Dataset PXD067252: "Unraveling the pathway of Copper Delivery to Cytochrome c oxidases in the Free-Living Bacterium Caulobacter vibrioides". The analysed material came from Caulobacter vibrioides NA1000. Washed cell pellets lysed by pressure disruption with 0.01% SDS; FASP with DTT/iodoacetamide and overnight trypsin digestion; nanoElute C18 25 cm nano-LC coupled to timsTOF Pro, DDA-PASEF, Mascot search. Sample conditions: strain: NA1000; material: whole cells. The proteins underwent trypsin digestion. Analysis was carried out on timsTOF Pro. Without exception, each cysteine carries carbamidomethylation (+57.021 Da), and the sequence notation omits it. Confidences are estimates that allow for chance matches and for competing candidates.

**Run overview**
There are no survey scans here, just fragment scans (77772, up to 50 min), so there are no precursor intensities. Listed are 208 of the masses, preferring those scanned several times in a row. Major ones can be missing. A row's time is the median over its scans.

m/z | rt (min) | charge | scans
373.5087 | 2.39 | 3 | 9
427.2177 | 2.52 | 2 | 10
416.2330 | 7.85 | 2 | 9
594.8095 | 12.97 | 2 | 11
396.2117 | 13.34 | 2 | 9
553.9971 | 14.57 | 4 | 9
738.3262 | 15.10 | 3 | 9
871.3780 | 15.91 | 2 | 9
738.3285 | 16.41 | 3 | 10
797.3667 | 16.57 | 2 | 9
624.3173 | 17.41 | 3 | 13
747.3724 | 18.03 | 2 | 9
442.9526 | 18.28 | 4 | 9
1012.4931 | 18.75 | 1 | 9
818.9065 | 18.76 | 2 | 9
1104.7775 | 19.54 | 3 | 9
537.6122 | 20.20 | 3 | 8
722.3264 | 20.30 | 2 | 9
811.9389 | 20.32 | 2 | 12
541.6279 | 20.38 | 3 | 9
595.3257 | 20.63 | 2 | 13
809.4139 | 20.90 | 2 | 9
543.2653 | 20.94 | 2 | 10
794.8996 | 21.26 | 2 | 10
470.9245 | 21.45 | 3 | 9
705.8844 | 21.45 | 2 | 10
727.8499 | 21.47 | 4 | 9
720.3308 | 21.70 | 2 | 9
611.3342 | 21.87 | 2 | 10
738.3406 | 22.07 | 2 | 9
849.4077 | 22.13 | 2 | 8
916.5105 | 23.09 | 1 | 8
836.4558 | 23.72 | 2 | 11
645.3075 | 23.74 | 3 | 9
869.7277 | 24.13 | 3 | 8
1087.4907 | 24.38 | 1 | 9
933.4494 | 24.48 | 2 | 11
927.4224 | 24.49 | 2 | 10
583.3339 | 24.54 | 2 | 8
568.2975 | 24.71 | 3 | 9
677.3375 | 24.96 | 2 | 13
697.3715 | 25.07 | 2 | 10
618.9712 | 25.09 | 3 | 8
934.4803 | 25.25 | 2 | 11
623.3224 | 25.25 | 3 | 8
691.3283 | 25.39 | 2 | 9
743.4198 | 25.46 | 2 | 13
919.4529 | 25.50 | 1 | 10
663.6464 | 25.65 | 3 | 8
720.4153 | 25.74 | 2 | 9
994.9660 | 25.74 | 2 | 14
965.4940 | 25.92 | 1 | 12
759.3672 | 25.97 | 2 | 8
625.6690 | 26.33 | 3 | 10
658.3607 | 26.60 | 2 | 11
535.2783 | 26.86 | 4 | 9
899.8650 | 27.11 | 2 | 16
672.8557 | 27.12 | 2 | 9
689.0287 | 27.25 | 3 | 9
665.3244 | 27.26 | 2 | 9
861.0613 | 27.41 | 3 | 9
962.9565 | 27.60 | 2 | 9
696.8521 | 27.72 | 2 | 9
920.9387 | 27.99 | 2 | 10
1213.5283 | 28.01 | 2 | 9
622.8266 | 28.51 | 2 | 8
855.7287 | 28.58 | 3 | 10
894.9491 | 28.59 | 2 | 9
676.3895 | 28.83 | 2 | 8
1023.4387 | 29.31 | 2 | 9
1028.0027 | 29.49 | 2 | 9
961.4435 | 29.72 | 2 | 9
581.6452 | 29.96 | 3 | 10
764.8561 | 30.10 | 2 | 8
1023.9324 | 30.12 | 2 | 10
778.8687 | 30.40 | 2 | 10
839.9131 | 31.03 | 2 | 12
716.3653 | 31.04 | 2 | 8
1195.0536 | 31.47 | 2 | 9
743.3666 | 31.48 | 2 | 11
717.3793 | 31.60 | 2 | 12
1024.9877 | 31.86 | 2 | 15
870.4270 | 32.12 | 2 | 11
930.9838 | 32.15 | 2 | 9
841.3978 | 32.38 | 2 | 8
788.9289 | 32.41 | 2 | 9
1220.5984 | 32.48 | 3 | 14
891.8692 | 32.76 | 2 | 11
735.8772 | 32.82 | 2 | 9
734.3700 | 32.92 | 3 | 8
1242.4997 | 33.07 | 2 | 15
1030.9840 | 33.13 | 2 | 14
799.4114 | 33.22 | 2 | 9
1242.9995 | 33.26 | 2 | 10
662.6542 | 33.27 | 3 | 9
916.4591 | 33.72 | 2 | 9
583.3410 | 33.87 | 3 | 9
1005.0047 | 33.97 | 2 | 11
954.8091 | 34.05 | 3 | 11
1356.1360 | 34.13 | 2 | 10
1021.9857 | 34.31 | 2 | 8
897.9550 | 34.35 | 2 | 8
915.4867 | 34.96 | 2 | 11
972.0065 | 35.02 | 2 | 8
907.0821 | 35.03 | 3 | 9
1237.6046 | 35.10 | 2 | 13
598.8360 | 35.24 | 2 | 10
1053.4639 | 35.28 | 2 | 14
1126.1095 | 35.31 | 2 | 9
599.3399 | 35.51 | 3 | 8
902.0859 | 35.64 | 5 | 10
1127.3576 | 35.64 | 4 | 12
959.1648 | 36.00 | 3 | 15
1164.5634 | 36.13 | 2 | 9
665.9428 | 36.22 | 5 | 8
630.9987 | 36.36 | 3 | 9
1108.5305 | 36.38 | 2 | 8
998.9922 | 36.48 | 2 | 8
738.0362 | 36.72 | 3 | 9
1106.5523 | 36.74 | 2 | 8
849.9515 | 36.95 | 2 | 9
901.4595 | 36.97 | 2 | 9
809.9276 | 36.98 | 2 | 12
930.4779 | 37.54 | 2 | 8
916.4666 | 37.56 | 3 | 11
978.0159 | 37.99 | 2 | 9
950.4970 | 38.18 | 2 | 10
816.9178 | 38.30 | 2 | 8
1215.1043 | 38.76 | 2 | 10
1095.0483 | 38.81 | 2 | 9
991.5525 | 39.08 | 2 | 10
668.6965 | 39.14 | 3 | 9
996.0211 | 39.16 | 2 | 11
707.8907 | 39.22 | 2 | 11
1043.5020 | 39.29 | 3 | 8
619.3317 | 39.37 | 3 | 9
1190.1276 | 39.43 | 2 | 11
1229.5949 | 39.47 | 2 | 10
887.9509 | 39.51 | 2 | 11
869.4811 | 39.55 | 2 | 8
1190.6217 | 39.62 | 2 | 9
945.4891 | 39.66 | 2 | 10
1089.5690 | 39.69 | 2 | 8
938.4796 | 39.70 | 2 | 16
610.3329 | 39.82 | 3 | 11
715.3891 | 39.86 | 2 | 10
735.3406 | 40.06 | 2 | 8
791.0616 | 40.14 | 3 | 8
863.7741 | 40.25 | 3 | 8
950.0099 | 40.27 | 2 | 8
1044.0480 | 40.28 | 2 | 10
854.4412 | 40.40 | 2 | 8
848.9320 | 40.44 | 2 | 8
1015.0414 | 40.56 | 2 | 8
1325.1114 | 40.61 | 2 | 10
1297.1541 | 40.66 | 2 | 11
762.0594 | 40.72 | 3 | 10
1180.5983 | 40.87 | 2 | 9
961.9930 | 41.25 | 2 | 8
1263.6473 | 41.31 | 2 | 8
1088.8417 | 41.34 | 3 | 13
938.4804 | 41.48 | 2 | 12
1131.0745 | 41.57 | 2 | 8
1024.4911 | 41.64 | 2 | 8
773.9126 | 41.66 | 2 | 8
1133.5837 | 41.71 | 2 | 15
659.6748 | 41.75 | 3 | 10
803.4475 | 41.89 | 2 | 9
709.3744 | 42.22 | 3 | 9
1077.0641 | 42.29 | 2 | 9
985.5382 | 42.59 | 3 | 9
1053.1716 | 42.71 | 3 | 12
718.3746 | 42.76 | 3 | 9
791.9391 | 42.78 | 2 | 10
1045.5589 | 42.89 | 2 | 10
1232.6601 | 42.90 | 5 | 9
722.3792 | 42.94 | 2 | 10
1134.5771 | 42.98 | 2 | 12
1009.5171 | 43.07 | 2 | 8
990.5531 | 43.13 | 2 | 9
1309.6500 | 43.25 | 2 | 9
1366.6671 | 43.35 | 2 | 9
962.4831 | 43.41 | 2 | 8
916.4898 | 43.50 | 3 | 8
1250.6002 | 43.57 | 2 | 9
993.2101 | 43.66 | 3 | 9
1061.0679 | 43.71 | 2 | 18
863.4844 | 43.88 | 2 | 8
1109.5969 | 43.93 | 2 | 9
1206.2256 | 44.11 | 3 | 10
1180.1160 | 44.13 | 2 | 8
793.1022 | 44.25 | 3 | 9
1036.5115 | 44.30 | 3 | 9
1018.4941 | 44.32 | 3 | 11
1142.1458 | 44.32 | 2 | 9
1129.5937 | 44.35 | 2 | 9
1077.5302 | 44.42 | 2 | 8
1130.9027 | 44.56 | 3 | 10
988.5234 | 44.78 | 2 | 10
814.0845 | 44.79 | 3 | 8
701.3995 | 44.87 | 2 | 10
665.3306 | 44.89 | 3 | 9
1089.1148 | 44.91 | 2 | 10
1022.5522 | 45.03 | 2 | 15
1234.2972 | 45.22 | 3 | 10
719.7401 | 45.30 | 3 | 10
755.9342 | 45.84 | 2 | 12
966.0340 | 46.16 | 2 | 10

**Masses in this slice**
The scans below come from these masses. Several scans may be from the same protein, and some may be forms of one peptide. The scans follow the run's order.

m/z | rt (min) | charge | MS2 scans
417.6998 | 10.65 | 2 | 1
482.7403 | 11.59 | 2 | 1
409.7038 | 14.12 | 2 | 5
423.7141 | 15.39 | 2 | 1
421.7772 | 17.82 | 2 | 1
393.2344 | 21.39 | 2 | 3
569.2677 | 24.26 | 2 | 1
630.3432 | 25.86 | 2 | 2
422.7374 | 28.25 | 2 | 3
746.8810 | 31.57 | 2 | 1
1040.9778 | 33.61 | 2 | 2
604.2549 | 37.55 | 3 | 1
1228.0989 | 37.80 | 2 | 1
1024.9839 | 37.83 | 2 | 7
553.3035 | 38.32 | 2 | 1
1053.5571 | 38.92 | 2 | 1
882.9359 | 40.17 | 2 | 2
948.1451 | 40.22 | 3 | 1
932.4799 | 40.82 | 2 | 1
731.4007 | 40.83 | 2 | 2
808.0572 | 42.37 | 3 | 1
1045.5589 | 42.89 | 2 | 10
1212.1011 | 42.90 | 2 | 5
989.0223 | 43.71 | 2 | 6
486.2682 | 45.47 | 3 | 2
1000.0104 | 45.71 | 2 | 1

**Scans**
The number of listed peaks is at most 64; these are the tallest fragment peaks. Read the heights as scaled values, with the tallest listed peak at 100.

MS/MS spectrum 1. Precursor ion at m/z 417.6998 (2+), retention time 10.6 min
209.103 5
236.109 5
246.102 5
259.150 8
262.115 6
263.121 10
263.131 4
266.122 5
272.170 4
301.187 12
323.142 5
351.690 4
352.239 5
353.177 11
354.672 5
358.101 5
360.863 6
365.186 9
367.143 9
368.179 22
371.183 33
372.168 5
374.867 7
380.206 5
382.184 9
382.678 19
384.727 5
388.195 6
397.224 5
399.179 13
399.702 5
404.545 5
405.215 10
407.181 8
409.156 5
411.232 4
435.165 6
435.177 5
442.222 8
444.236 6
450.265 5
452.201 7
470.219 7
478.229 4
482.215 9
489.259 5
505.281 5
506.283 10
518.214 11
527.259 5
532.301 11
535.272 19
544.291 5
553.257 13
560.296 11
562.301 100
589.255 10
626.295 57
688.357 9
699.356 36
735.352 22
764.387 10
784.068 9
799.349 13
Annotated peaks: y3 at 365.186 | y6 at 626.295 | y7(2+) at 382.184 | b2 at 209.103 | b3 at 266.122 | b4 at 323.142 | b5 at 470.219 | y3-64 at 301.187 | y6-64 at 562.301 | y7-64 at 699.356 | b5-18 at 452.201 | a5 at 442.222
Candidates:
1. AHGGFM[+15.9949]AK: probable
From: Transcription termination/antitermination protein NusA (nusA, A0A0H3C3M7)

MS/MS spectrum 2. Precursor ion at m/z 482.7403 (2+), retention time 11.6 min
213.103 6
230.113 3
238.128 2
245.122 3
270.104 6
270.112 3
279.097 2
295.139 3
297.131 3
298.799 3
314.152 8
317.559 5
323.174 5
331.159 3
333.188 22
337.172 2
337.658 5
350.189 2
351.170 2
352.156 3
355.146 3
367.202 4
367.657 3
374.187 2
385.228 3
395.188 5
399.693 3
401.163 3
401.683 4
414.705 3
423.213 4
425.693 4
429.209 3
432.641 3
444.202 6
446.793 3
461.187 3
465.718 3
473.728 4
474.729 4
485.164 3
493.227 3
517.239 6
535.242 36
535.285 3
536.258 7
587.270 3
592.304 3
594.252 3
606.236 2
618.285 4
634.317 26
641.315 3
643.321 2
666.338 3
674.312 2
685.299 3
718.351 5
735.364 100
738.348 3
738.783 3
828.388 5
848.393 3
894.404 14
Annotated peaks: y3 at 333.188 | y5 at 535.242 | y6 at 634.317 | y7 at 735.364 | b2 at 230.113 | b3 at 331.159 | y2-17 at 245.122 | y5-18 at 517.239 | y8-18(2+) at 423.213 | precursor-18(2+) at 473.728
Candidates:
1. TQTVSDASR: secure
From: Transporter, major facilitator superfamily SucD (CCNA_01191, A0A0H3C8V4)

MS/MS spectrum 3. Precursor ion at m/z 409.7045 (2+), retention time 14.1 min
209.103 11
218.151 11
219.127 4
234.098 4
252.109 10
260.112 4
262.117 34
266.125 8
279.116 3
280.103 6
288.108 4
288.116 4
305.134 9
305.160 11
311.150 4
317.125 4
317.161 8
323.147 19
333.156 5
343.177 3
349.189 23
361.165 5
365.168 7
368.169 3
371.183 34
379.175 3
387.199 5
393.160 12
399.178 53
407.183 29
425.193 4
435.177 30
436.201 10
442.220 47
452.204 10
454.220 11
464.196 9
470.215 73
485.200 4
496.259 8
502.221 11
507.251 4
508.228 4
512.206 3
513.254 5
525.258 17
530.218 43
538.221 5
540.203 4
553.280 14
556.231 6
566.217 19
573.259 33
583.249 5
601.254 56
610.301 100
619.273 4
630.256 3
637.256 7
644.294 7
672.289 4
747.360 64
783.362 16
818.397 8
Against scan 1, the neutral mass is about 15.99 Da lighter. Shared peaks include scan 1's b2, b3, b4 and b5. Shifted by that mass: that scan's y3 to 349.189, y6 to 610.301.
Annotated peaks: y2 at 218.151 | y3 at 349.189 | y4 at 496.259 | y5 at 553.280 | y6 at 610.301 | y7 at 747.360 | b2 at 209.103 | b3 at 266.125 | b4 at 323.147 | b5 at 470.215 | b6 at 601.254 | b7 at 672.289 | b4-18 at 305.134 | b5-18 at 452.204 | b6-18 at 583.249 | a5 at 442.220 | a6 at 573.259 | a7 at 644.294 | precursor at 818.397 | HGG internal at 252.109 | GGF internal at 262.117 | FM internal at 279.116 | GGFM internal at 393.160 | HGGF internal at 399.178
Candidates:
1. AHGGFMAK: secure
From: Transcription termination/antitermination protein NusA (nusA, A0A0H3C3M7)

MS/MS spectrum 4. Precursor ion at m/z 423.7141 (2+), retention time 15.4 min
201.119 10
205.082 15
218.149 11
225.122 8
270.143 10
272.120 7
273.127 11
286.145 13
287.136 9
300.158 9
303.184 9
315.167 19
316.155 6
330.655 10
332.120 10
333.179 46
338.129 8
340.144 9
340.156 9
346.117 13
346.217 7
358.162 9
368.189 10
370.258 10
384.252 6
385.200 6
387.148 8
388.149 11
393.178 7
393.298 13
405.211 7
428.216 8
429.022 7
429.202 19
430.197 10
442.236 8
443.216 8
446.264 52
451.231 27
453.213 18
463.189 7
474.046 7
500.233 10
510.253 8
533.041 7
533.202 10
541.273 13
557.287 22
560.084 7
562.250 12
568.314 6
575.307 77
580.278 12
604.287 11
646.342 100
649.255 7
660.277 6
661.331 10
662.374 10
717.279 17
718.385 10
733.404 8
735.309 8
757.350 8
Annotated peaks: y2 at 218.149 | y3 at 333.179 | y4 at 446.264 | y5 at 575.307 | y6 at 646.342 | b3 at 272.120 | y3-18 at 315.167 | y3-17 at 316.155 | y5-18 at 557.287 | LDA internal at 300.158 | ELD internal at 358.162 | AELD internal at 429.202
Candidates:
1. EAAELDAK: secure
From: Transcription termination/antitermination protein NusA (nusA, A0A0H3C3M7)

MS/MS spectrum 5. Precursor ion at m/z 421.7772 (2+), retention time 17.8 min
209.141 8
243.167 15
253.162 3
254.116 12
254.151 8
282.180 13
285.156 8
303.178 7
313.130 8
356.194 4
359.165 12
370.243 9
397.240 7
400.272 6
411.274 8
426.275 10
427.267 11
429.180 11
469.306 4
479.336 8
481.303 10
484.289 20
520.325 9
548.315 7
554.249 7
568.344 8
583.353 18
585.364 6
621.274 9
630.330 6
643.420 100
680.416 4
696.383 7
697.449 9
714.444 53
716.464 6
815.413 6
Annotated peaks: y7 at 643.420 | y8 at 714.444 | b5 at 427.267 | b6 at 484.289 | b7 at 583.353 | y2-17 at 243.167 | b3-18 at 253.162 | b3-17 at 254.151 | AGVG internal at 285.156
Candidates:
1. KAAGVGVLK: secure
From: GNAT-family holdfast biogenesis protein HfsK (hfsK, A0A0H3CE47)

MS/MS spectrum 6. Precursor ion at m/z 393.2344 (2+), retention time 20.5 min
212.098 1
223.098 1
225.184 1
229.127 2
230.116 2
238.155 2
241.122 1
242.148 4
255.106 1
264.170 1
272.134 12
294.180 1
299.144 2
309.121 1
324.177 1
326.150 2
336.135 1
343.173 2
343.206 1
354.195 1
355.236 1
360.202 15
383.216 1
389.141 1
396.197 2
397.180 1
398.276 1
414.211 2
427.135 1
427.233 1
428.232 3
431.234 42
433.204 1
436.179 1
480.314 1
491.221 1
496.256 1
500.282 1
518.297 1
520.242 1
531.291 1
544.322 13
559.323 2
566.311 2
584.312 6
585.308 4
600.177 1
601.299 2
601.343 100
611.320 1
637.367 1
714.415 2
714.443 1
Annotated peaks: y3 at 360.202 | y4 at 431.234 | y5 at 544.322 | y6 at 601.343 | y7 at 714.415 | b3 at 242.148 | b4 at 355.236 | y2-17 at 272.134 | y3-17 at 343.173 | y4-17 at 414.211 | y6-17 at 584.312
Candidates:
1. AIGIAANR: secure
From: Transcription termination/antitermination protein NusA (nusA, A0A0H3C3M7)

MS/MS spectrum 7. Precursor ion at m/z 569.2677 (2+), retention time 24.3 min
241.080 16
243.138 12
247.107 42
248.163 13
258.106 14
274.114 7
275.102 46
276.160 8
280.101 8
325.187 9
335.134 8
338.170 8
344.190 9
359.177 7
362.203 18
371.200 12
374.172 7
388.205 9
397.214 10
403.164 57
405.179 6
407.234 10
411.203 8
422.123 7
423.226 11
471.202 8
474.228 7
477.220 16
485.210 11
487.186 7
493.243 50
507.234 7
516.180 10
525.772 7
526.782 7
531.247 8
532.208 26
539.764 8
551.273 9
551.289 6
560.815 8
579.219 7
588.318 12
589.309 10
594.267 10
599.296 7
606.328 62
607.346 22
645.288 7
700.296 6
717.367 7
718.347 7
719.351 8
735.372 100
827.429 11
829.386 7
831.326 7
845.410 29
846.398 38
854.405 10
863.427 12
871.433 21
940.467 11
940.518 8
Annotated peaks: no ion series assigned
Candidates: no confident match

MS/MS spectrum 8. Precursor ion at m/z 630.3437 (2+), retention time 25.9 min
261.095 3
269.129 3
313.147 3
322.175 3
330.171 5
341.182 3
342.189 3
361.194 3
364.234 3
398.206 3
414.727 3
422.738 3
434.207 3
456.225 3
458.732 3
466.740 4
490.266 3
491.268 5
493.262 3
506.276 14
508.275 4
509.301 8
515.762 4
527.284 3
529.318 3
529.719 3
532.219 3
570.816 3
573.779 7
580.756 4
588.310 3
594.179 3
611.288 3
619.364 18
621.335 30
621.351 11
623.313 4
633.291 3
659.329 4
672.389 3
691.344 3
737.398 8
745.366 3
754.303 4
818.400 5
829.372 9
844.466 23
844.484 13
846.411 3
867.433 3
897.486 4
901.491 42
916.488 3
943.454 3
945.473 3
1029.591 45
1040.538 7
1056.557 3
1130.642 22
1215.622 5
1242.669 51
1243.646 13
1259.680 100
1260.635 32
Annotated peaks: y4 at 506.276 | y5 at 619.364 | y7 at 844.466 | y7(2+) at 422.738 | y8 at 901.491 | y9 at 1029.591 | y10 at 1130.642 | b3-18 at 341.182 | b4-18 at 398.206 | b6-18 at 623.313 | b7-17 at 737.398 | b8-18 at 867.433 | precursor-18(2+) at 621.335 | precursor at 1259.680
Candidates:
1. ETKGPQIMLSR: secure
From: Transcription termination/antitermination protein NusA (nusA, A0A0H3C3M7)

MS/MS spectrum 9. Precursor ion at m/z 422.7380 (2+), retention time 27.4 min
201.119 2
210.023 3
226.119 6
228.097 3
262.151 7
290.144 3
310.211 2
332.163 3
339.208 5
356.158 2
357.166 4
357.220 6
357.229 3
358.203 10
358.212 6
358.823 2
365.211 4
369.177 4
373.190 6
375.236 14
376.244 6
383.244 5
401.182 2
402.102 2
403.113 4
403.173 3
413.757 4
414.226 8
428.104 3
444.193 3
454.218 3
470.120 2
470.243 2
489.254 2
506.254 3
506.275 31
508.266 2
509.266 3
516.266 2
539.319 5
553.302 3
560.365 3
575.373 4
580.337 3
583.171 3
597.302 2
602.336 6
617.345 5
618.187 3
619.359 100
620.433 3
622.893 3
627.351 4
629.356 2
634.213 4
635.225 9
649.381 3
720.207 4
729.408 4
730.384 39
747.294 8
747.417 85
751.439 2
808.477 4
Annotated peaks: y2 at 262.151 | y3 at 375.236 | y4 at 506.275 | y5 at 619.359 | y6 at 747.417 | b2 at 226.119 | b4 at 470.243 | y3-17 at 358.212 | y4-17 at 489.254 | y5-17 at 602.336 | y6-18 at 729.408 | y6-18(2+) at 365.211 | precursor-17(2+) at 414.226 | MLS internal at 332.163 | QIM internal at 373.190
Candidates:
1. PQIMLSR: secure
From: Transcription termination/antitermination protein NusA (nusA, A0A0H3C3M7)

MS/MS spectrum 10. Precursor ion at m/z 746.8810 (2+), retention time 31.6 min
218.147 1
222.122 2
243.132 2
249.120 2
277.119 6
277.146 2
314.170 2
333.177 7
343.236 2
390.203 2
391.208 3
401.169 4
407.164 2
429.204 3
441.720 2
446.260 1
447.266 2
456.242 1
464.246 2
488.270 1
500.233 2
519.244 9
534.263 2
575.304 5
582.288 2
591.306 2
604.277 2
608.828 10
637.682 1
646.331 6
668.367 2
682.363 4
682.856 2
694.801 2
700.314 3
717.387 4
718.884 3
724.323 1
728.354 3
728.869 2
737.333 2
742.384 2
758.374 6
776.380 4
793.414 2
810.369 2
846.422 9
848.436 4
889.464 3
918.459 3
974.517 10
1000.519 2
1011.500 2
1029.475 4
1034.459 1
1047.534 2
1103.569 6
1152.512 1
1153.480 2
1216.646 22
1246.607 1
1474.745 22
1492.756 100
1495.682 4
Against scan 4, the neutral mass is about 646.33 Da heavier. Recurring here: that scan's y2, y3, y4, y5 and y6. Shifted by that mass: scan 4's b3 to 918.459 (b8 here).
Annotated peaks: y2 at 218.147 | y3 at 333.177 | y4 at 446.260 | y5 at 575.304 | y6 at 646.331 | y7 at 717.387 | y8 at 846.422 | y9 at 974.517 | y10 at 1103.569 | y11 at 1216.646 | y11(2+) at 608.828 | y12(2+) at 682.363 | b2 at 277.119 | b3 at 390.203 | b4 at 519.244 | b6 at 776.380 | b8 at 918.459 | b6-18 at 758.374 | b9-18 at 1029.475 | a2 at 249.120 | precursor at 1492.756 | AEL internal at 314.170 | EAAE internal at 401.169
Candidates:
1. EFLEKEAAELDAK: secure
From: Transcription termination/antitermination protein NusA (nusA, A0A0H3C3M7)

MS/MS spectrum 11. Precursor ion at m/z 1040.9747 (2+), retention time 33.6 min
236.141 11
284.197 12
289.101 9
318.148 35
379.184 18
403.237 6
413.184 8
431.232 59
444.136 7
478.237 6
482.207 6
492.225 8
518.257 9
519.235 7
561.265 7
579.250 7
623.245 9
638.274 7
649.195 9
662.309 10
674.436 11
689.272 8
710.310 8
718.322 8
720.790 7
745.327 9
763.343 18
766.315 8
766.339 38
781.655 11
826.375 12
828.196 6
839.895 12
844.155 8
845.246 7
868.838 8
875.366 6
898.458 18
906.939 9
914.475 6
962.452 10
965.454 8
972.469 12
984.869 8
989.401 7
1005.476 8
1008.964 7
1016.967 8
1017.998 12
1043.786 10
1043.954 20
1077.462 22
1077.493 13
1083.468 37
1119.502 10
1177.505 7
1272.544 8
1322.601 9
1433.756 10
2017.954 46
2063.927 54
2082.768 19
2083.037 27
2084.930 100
Annotated peaks: y4 at 478.237 | y5 at 638.274 | y7 at 766.339 | y9 at 962.452 | y10 at 1077.493 | b3 at 318.148 | b4 at 431.232 | b5 at 518.257 | b11 at 1119.502 | y9-64 at 898.458 | a4 at 403.237
Candidates:
1. M[+15.9949]AVISNDGSIDPVGACVGM[+15.9949]R: probable
From: Transcription termination/antitermination protein NusA (nusA, A0A0H3C3M7)

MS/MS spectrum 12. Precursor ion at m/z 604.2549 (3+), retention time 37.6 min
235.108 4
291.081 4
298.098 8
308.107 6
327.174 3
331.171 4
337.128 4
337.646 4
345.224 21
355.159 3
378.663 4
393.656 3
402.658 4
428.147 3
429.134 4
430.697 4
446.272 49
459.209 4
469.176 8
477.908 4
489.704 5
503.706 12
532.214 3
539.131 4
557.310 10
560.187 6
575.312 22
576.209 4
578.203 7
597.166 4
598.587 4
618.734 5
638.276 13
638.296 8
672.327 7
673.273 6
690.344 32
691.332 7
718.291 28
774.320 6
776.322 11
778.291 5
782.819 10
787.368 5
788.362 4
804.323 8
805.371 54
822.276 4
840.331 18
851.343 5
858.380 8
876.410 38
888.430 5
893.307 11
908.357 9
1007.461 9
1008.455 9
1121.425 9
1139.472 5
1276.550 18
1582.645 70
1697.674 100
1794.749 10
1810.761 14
Annotated peaks: y3 at 345.224 | y4 at 446.272 | y5 at 575.312 | y6 at 690.344 | y7 at 805.371 | y8 at 876.410 | y9 at 1007.461 | y11(2+) at 638.276 | y12(2+) at 718.291 | y13 at 1582.645 | y14 at 1697.674 | b5 at 673.273 | b6 at 804.323 | b6(2+) at 402.658 | b8(2+) at 503.706 | b9 at 1121.425 | b10(2+) at 618.734 | y5-18 at 557.310 | y6-18 at 672.327 | y7-18 at 787.368 | y8-18 at 858.380 | y13-18(2+) at 782.819 | y14-18(2+) at 840.331 | b6-18(2+) at 393.656 | a6 at 776.322 | precursor-17(3+) at 598.587 | precursor at 1810.761 | CH internal at 298.098 | FC internal at 308.107 | DETL internal at 459.209 | FCHM internal at 576.209 | y9 M+1 at 1008.455
Candidates:
1. IDFCHMMADDETLGR: secure
From: GNAT-family holdfast biogenesis protein HfsK (hfsK, A0A0H3CE47)

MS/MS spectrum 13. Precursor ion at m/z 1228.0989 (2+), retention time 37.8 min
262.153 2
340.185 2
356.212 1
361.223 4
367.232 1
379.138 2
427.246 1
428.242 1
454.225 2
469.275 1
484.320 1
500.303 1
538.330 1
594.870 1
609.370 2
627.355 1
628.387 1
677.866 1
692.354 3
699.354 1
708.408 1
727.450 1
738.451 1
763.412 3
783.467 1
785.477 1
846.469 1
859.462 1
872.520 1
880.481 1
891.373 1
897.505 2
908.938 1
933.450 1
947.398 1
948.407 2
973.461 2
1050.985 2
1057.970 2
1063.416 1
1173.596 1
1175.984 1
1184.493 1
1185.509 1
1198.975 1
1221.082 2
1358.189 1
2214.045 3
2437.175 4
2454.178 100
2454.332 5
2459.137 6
Annotated peaks: y2 at 262.153 | y3 at 361.223 | y7 at 763.412 | b3 at 356.212 | b8 at 783.467 | b9 at 897.505 | b6-18 at 609.370 | b9-17 at 880.481
Candidates:
1. EIIATVVGNQM[+15.9949]VNM[+15.9949]CGPTFVSR: probable
From: NAD-specific glutamate dehydrogenase GdhZ (gdhZ, A0A0H3C571)

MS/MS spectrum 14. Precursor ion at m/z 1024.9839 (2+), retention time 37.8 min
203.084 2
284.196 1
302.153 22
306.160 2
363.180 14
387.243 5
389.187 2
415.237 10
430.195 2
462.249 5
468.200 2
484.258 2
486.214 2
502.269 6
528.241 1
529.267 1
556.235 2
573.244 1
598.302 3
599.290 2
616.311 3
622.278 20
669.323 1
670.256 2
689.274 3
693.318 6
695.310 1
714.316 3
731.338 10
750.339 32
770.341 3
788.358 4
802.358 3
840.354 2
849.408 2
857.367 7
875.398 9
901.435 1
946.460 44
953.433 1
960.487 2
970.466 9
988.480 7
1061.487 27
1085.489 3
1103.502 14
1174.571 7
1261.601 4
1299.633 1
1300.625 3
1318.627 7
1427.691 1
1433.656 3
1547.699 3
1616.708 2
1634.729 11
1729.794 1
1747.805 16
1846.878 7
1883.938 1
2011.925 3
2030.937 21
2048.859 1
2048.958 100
Annotated peaks: y2 at 306.160 | y3 at 363.180 | y4 at 462.249 | y5 at 622.278 | y6 at 693.318 | y7 at 750.339 | y8 at 849.408 | y9 at 946.460 | y10 at 1061.487 | y11 at 1174.571 | y12 at 1261.601 | y13 at 1318.627 | y14 at 1433.656 | y15 at 1547.699 | y16 at 1634.729 | y17 at 1747.805 | y18 at 1846.878 | b2 at 203.084 | b3 at 302.153 | b4 at 415.237 | b5 at 502.269 | b6 at 616.311 | b7 at 731.338 | b8 at 788.358 | b9 at 875.398 | b10 at 988.480 | b11 at 1103.502 | b13 at 1299.633 | b15 at 1427.691 | y13-18 at 1300.625 | y16-18 at 1616.708 | y17-18 at 1729.794 | b5-18 at 484.258 | b6-18 at 598.302 | b6-17 at 599.290 | b7-17 at 714.316 | b8-18 at 770.341 | b10-18 at 970.466 | b11-18 at 1085.489 | a4 at 387.243 | a10 at 960.487 | precursor at 2048.958 | AVI internal at 284.196 | ISND internal at 430.195
Candidates:
1. MAVISNDGSIDPVGACVGMR: secure
From: Transcription termination/antitermination protein NusA (nusA, A0A0H3C3M7)

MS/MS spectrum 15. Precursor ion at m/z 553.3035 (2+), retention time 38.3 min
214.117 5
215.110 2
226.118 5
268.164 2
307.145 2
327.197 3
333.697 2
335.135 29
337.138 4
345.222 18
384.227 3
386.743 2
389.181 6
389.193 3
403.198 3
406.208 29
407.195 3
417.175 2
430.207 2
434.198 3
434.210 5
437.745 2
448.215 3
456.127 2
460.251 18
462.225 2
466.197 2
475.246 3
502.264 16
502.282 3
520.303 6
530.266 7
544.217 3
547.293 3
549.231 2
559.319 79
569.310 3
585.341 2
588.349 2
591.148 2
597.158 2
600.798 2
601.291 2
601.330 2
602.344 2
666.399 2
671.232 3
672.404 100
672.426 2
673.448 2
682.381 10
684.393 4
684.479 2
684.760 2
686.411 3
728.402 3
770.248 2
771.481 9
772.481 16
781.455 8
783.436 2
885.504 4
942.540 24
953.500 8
Annotated peaks: y3 at 345.222 | y4 at 460.251 | y5 at 559.319 | y6 at 672.404 | y7 at 771.481 | y8 at 885.504 | y9 at 942.540 | b3 at 335.135 | b4 at 434.198 | b5 at 547.293 | y2-17 at 215.110 | b4-17 at 417.175 | b5-17 at 530.266 | a3 at 307.145 | a4 at 406.208 | NV internal at 214.117 | GNVI internal at 384.227
Candidates:
1. YGNVIVDLGR: secure
From: Transcription termination/antitermination protein NusA (nusA, A0A0H3C3M7)

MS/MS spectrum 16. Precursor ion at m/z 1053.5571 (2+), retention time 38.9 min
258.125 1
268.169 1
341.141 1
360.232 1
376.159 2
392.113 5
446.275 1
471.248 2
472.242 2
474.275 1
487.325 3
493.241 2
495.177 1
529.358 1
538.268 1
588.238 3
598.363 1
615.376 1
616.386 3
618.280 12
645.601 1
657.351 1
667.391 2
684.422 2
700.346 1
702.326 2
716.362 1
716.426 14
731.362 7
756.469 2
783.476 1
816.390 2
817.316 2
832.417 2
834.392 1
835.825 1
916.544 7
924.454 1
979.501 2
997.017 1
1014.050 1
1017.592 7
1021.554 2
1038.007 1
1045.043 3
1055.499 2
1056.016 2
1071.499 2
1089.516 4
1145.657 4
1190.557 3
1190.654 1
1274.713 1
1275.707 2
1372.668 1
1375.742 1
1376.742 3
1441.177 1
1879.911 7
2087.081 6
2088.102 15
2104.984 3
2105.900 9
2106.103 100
Annotated peaks: y4 at 487.325 | y5 at 615.376 | y6 at 716.426 | y8 at 916.544 | y9 at 1017.592 | y10 at 1145.657 | y11 at 1274.713 | y12 at 1375.742 | y16 at 1879.911 | y17(2+) at 997.017 | b4 at 471.248 | b5 at 618.280 | b6 at 731.362 | b7 at 832.417 | b9 at 1089.516 | b10 at 1190.557 | y5-17 at 598.363 | b9-18 at 1071.499 | b12-18 at 1372.668 | precursor-64(2+) at 1021.554 | precursor-17(2+) at 1045.043 | precursor at 2106.103 | EDM[+15.9949] internal at 392.113 | LTEQ internal at 472.242 | y11 M+1 at 1275.707
Candidates:
1. LIEDM[+15.9949]LTEQTSITQQVLK: secure
From: NAD-specific glutamate dehydrogenase GdhZ (gdhZ, A0A0H3C571)

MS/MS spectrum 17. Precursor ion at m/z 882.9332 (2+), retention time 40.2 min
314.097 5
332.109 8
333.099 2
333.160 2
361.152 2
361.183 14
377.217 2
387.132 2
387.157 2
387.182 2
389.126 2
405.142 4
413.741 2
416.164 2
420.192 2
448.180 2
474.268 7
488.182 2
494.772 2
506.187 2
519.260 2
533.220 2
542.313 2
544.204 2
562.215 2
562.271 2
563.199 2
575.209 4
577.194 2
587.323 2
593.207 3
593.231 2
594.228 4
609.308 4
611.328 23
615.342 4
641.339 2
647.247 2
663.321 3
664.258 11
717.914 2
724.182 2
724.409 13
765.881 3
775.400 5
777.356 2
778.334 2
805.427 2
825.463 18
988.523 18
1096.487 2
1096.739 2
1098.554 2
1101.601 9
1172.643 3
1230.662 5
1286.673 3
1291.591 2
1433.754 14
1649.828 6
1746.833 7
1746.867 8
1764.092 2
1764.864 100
Annotated peaks: y3 at 361.183 | y4 at 474.268 | y5 at 611.328 | y6 at 724.409 | y7 at 825.463 | y8 at 988.523 | y8(2+) at 494.772 | y9 at 1101.601 | y10 at 1172.643 | y11(2+) at 615.342 | y12 at 1286.673 | y13 at 1433.754 | y15 at 1649.828 | b3 at 332.109 | b6 at 593.231 | b7 at 664.258 | b12 at 1291.591 | y14-18(2+) at 765.881 | b3-18 at 314.097 | b6-18 at 575.209 | precursor at 1764.864
Candidates:
1. DTDFGGALYTLHLGER: secure
From: GNAT-family holdfast biogenesis protein HfsK (hfsK, A0A0H3CE47)

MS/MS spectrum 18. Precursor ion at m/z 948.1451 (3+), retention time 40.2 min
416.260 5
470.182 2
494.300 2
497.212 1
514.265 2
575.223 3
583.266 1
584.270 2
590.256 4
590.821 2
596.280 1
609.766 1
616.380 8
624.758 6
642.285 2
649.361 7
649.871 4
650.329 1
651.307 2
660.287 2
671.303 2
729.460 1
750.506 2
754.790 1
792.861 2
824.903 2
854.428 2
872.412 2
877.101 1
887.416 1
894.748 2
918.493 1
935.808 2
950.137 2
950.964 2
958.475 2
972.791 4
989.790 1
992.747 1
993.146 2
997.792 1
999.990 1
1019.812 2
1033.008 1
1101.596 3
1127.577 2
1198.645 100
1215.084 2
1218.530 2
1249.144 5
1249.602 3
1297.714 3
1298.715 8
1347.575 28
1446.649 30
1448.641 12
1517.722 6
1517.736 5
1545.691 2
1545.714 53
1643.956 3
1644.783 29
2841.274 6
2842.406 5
Annotated peaks: y4 at 416.260 | y6 at 616.380 | y7 at 729.460 | y10 at 1101.596 | y11 at 1198.645 | y12 at 1297.714 | y12(2+) at 649.361 | y22(2+) at 1249.144 | b5 at 590.256 | b10 at 1218.530 | b10(2+) at 609.766 | b11 at 1347.575 | b12 at 1446.649 | b13 at 1545.714 | b14 at 1644.783 | b22(2+) at 1249.602 | y11-18(2+) at 590.821 | a13 at 1517.722 | precursor at 2842.406 | ERVE internal at 514.265
Candidates:
1. VVM[+15.9949]DEEDERVEVVVPDEQLSLAIGR: secure
From: Transcription termination/antitermination protein NusA (nusA, A0A0H3C3M7)

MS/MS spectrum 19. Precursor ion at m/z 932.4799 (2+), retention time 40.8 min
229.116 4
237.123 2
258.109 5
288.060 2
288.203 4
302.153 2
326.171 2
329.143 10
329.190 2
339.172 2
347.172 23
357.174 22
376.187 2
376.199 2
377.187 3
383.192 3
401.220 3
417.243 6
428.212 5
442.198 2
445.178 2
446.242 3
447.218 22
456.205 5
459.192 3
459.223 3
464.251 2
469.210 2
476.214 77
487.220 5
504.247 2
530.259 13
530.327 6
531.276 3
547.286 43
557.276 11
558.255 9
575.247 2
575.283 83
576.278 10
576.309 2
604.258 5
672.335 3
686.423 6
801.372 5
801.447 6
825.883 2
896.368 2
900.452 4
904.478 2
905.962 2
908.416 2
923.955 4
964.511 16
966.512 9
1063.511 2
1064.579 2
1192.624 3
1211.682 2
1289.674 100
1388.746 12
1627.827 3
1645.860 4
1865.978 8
Annotated peaks: y2 at 288.203 | y3 at 417.243 | y4 at 530.327 | y6 at 686.423 | y7 at 801.447 | y8 at 964.511 | y10 at 1192.624 | y11 at 1289.674 | y12 at 1388.746 | y14 at 1645.860 | b3 at 347.172 | b4 at 476.214 | b5 at 575.283 | b6 at 672.335 | b7 at 801.372 | b8 at 900.452 | b9 at 1063.511 | y14-18 at 1627.827 | b4-17 at 459.192 | b5-18 at 557.276 | b5-17 at 558.255 | a5 at 547.286 | QE internal at 258.109 | EVP internal at 326.171 | AQEV internal at 428.212 | PEVYD internal at 604.258
Candidates:
1. FAQEVPEVYDGVIEIR: secure
From: Transcription termination/antitermination protein NusA (nusA, A0A0H3C3M7)

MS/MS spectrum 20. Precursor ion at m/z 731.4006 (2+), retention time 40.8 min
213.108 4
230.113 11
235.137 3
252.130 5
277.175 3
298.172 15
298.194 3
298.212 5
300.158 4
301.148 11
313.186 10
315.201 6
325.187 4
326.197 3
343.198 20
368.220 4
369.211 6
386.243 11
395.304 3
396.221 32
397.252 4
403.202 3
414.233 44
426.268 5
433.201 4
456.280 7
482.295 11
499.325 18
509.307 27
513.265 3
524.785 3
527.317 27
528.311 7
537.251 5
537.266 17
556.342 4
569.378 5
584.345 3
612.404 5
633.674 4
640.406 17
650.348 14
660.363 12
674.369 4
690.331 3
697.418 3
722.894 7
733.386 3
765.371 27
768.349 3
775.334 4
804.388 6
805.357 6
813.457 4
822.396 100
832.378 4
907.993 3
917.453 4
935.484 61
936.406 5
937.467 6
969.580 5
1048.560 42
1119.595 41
Annotated peaks: y5 at 537.266 | y6 at 650.348 | y7 at 765.371 | y8 at 822.396 | y9 at 935.484 | y10 at 1048.560 | y10(2+) at 524.785 | y11 at 1119.595 | b3 at 230.113 | b4 at 343.198 | b5 at 414.233 | b6 at 527.317 | b7 at 640.406 | b8 at 697.418 | y4-17 at 433.201 | y8-18 at 804.388 | y8-17 at 805.357 | y9-18 at 917.453 | b4-18 at 325.187 | b5-18 at 396.221 | b6-18 at 509.307 | a4 at 315.201 | a5 at 386.243 | a6 at 499.325 | a7 at 612.404 | precursor-17(2+) at 722.894 | LAL internal at 298.212 | GALA internal at 313.186
Candidates:
1. TGALALIGDISSSTR: secure
From: Transporter, major facilitator superfamily SucD (CCNA_01191, A0A0H3C8V4)

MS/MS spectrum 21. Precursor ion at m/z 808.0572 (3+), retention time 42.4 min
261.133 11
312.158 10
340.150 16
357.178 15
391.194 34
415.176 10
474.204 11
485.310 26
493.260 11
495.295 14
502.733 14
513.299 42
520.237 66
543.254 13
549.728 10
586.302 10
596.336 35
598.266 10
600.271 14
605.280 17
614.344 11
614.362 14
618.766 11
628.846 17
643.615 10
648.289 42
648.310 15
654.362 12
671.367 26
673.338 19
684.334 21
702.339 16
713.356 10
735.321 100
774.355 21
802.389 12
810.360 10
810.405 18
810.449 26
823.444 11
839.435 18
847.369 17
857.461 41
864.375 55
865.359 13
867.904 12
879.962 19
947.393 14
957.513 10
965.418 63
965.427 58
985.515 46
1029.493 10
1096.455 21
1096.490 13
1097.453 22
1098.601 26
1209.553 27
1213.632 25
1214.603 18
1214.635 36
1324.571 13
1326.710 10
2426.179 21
Annotated peaks: y3 at 391.194 | y4 at 520.237 | y5 at 648.289 | y6 at 735.321 | y7 at 864.375 | y8 at 965.418 | y9 at 1096.455 | y10 at 1209.553 | y10(2+) at 605.280 | y11 at 1324.571 | b5 at 513.299 | b6 at 614.344 | b7 at 671.367 | b8 at 857.461 | b9 at 985.515 | b10 at 1098.601 | b11 at 1213.632 | b12 at 1326.710 | y8-18 at 947.393 | y8-18(2+) at 474.204 | y13-18(2+) at 774.355 | b5-18 at 495.295 | b6-18 at 596.336 | b8-18 at 839.435 | a5 at 485.310 | a9 at 957.513 | precursor-17(3+) at 802.389 | QID internal at 357.178 | WQID internal at 543.254 | y9 M+1 at 1097.453 | b11 M+1 at 1214.635
Candidates:
1. LASQLTGWQIDIMTESQESER: secure
From: Transcription termination/antitermination protein NusA (nusA, A0A0H3C3M7)

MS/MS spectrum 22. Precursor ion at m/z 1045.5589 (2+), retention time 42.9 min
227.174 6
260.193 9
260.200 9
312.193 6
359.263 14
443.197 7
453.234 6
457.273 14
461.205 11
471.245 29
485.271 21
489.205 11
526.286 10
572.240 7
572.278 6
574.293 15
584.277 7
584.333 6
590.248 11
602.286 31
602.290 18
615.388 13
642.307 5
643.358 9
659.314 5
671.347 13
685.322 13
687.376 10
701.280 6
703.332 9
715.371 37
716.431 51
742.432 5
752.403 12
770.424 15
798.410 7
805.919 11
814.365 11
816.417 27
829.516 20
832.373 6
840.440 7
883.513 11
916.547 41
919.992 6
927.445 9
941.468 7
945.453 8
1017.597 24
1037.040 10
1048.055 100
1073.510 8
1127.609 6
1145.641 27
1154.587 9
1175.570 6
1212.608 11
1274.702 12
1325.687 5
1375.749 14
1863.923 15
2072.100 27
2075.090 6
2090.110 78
Relative to scan 16, this peptide measures about 16.00 Da lighter. Shared peaks include scan 16's b4, y5, y6, y8, y9, y10, y11 and y12. Shifted by that mass: that scan's b5 to 602.286, b6 to 715.371, b7 to 816.417, b9 to 1073.510, y16 to 1863.923.
Annotated peaks: y2 at 260.200 | y3 at 359.263 | y5 at 615.388 | y6 at 716.431 | y7 at 829.516 | y8 at 916.547 | y9 at 1017.597 | y10 at 1145.641 | y11 at 1274.702 | y12 at 1375.749 | y16 at 1863.923 | b2 at 227.174 | b4 at 471.245 | b5 at 602.286 | b6 at 715.371 | b7 at 816.417 | b8 at 945.453 | b9 at 1073.510 | b4-18 at 453.234 | b5-18 at 584.277 | b7-18 at 798.410 | b8-18 at 927.445 | a5 at 574.293 | a6 at 687.376 | precursor-17(2+) at 1037.040 | precursor at 2090.110 | DMLT internal at 461.205 | IEDM internal at 489.205
Candidates:
1. LIEDMLTEQTSITQQVLK: secure
From: NAD-specific glutamate dehydrogenase GdhZ (gdhZ, A0A0H3C571)

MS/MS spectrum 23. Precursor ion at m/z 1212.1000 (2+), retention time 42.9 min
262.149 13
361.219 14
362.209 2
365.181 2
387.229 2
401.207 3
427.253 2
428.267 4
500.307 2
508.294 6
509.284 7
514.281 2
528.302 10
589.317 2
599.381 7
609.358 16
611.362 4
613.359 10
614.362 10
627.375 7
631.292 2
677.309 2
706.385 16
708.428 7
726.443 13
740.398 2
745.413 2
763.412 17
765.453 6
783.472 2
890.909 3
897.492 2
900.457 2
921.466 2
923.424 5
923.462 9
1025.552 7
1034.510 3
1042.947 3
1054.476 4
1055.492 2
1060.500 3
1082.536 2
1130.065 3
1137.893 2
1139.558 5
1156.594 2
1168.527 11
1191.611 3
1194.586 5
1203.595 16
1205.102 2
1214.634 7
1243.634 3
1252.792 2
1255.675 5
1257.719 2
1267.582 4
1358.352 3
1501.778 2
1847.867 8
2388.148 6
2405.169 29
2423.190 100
Against scan 13, this peptide measures about 32.00 Da lighter. Shared peaks include scan 13's b8, b9, y2, y3 and y7.
Annotated peaks: y2 at 262.149 | y3 at 361.219 | y4 at 508.294 | y6 at 706.385 | y7 at 763.412 | y8 at 923.424 | y9 at 1054.476 | y10 at 1168.527 | y11 at 1267.582 | y19(2+) at 1034.510 | b4 at 427.253 | b5 at 528.302 | b6 at 627.375 | b7 at 726.443 | b8 at 783.472 | b9 at 897.492 | b10 at 1025.552 | b11 at 1156.594 | b12 at 1255.675 | y7-18 at 745.413 | y20-17(2+) at 1082.536 | b6-18 at 609.358 | b7-18 at 708.428 | b8-18 at 765.453 | b11-17 at 1139.558 | a5 at 500.307 | precursor-17(2+) at 1203.595 | precursor at 2423.190
Candidates:
1. EIIATVVGNQMVNMCGPTFVSR: secure
From: NAD-specific glutamate dehydrogenase GdhZ (gdhZ, A0A0H3C571)

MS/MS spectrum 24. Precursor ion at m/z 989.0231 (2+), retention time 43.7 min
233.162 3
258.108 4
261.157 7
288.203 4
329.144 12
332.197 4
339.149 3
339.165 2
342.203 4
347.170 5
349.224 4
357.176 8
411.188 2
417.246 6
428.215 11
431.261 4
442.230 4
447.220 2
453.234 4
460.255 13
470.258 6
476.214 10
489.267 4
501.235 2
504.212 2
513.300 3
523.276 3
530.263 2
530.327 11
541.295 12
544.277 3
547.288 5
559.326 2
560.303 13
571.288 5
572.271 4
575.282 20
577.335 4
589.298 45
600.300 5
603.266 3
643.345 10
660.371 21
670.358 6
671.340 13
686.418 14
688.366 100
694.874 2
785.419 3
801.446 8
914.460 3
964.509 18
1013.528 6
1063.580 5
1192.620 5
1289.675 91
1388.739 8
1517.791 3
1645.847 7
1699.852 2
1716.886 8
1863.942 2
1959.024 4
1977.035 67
Compared with scan 19, the neutral mass is about 113.09 Da heavier. Shared peaks include that scan's y4, y6, y7, y8, y10, y11, y12 and y14. Moved by the same mass: scan 19's b3 to 460.255 (b4 here), b4 to 589.298 (b5 here), b5 to 688.366 (b6 here), b6 to 785.419 (b7 here), b7 to 914.460 (b8 here).
Annotated peaks: y2 at 288.203 | y3 at 417.246 | y4 at 530.327 | y6 at 686.418 | y7 at 801.446 | y8 at 964.509 | y9 at 1063.580 | y10 at 1192.620 | y11 at 1289.675 | y12 at 1388.739 | y12(2+) at 694.874 | y13 at 1517.791 | y14 at 1645.847 | y15 at 1716.886 | y16 at 1863.942 | b2 at 261.157 | b3 at 332.197 | b4 at 460.255 | b5 at 589.298 | b6 at 688.366 | b7 at 785.419 | b8 at 914.460 | b9 at 1013.528 | y4-17 at 513.300 | y15-17 at 1699.852 | b5-18 at 571.288 | b5-17 at 572.271 | b6-18 at 670.358 | b6-17 at 671.340 | a2 at 233.162 | a6 at 660.371 | precursor at 1977.035 | QE internal at 258.108 | AQE internal at 329.144 | QEV-18 internal at 339.165 | VIE internal at 342.203 | FAQ internal at 347.170 | QEV internal at 357.176 | AQEV internal at 428.215 | FAQE internal at 476.214
Candidates:
1. LFAQEVPEVYDGVIEIR: secure
From: Transcription termination/antitermination protein NusA (nusA, A0A0H3C3M7)

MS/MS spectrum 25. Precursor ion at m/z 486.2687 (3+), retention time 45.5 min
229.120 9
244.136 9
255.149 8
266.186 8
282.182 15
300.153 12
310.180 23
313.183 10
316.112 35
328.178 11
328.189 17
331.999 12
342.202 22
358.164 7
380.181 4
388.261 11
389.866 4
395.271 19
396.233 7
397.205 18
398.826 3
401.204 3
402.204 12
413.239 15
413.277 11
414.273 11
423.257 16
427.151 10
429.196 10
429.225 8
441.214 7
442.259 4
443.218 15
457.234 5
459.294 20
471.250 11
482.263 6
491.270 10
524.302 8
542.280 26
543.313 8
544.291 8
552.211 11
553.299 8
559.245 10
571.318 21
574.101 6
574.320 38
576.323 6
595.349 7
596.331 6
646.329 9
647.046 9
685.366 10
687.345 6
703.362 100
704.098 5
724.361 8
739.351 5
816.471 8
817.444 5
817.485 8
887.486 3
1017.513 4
Annotated peaks: y3 at 388.261 | y4 at 459.294 | y5 at 574.320 | y6 at 703.362 | y8 at 887.486 | b2 at 229.120 | b3 at 328.189 | y4-17 at 442.259 | b3-18 at 310.180 | b4-18 at 423.257 | EDA internal at 316.112 | VIE internal at 342.202 | IED internal at 358.164 | VIEA internal at 413.239 | EAIE internal at 443.218
Candidates:
1. EVVIEAIEDALQK: secure
From: Transcription termination/antitermination protein NusA (nusA, A0A0H3C3M7)

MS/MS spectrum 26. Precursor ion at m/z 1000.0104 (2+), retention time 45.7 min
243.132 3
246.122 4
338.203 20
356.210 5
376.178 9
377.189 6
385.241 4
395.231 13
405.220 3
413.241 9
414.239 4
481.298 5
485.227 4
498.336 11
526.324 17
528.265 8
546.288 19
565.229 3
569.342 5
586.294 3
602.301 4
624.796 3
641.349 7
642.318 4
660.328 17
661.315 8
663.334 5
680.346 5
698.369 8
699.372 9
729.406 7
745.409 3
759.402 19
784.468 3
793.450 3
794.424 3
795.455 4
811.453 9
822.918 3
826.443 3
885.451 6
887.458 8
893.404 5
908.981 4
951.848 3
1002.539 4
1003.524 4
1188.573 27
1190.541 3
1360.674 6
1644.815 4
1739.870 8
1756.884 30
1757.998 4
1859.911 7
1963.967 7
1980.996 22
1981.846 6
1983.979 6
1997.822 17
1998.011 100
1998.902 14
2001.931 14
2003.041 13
Annotated peaks: y3 at 376.178 | y5 at 546.288 | y6 at 660.328 | y7 at 759.402 | y8 at 887.458 | y10 at 1188.573 | y16 at 1756.884 | b2 at 243.132 | b4 at 413.241 | b5 at 526.324 | b6 at 641.349 | b7 at 698.369 | b8 at 811.453 | y6-18 at 642.318 | y16-17 at 1739.870 | b3-18 at 338.203 | b4-18 at 395.231 | b8-18 at 793.450 | a4 at 385.241
Candidates:
1. EILGIDGLWDQVNGLDNK: secure
From: NAD-specific glutamate dehydrogenase GdhZ (gdhZ, A0A0H3C571)

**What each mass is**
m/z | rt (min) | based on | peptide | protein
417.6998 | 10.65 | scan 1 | AHGGFM[+15.9949]AK | nusA
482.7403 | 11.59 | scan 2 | TQTVSDASR | Transporter, major facilitator superfamily SucD (A0A0H3C8V4)
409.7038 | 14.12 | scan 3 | AHGGFMAK | nusA
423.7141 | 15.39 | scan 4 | EAAELDAK | nusA
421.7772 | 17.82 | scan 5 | KAAGVGVLK | hfsK
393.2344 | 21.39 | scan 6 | AIGIAANR | nusA
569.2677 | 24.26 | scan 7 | no label | -
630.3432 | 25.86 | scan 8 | ETKGPQIMLSR | nusA
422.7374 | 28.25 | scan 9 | PQIMLSR | nusA
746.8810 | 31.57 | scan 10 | EFLEKEAAELDAK | nusA
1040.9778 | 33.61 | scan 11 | M[+15.9949]AVISNDGSIDPVGACVGM[+15.9949]R | nusA
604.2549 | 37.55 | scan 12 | IDFCHMMADDETLGR | hfsK
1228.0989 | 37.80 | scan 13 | EIIATVVGNQM[+15.9949]VNM[+15.9949]CGPTFVSR | gdhZ
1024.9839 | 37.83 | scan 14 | MAVISNDGSIDPVGACVGMR | nusA
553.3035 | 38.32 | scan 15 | YGNVIVDLGR | nusA
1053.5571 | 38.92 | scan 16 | LIEDM[+15.9949]LTEQTSITQQVLK | gdhZ
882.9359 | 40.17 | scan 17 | DTDFGGALYTLHLGER | hfsK
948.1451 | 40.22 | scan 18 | VVM[+15.9949]DEEDERVEVVVPDEQLSLAIGR | nusA
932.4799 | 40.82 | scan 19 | FAQEVPEVYDGVIEIR | nusA
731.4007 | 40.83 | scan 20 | TGALALIGDISSSTR | Transporter, major facilitator superfamily SucD (A0A0H3C8V4)
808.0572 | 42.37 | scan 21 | LASQLTGWQIDIMTESQESER | nusA
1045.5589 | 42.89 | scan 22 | LIEDMLTEQTSITQQVLK | gdhZ
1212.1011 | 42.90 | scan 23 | EIIATVVGNQMVNMCGPTFVSR | gdhZ
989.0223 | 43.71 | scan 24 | LFAQEVPEVYDGVIEIR | nusA
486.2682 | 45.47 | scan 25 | EVVIEAIEDALQK | nusA
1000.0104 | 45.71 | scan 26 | EILGIDGLWDQVNGLDNK | gdhZ

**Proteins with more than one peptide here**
- Scans 1, 3, 4, 6, 8, 9, 10, 11, 14, 15, 18, 19, 21, 24 and 25: 13 peptides of Transcription termination/antitermination protein NusA (nusA, A0A0H3C3M7). These scans cover residues 2-9, 28-40, 157-166, 198-233, 245-264, 305-329, 336-356 and 421-433 of its 548 residues.
- Scans 2 and 20: 2 peptides of Transporter, major facilitator superfamily SucD (CCNA_01191, A0A0H3C8V4). These scans cover residues 2-10 and 121-135 of its 411 residues.
- Scans 5, 12 and 17: 3 peptides of GNAT-family holdfast biogenesis protein HfsK (hfsK, A0A0H3CE47). These scans cover residues 113-127, 152-160 and 225-240 of its 361 residues.
- Scans 13, 16, 22, 23 and 26: 3 peptides of NAD-specific glutamate dehydrogenase GdhZ (gdhZ, A0A0H3C571). These scans cover residues 1318-1339, 1360-1377 and 1525-1542 of its 1607 residues.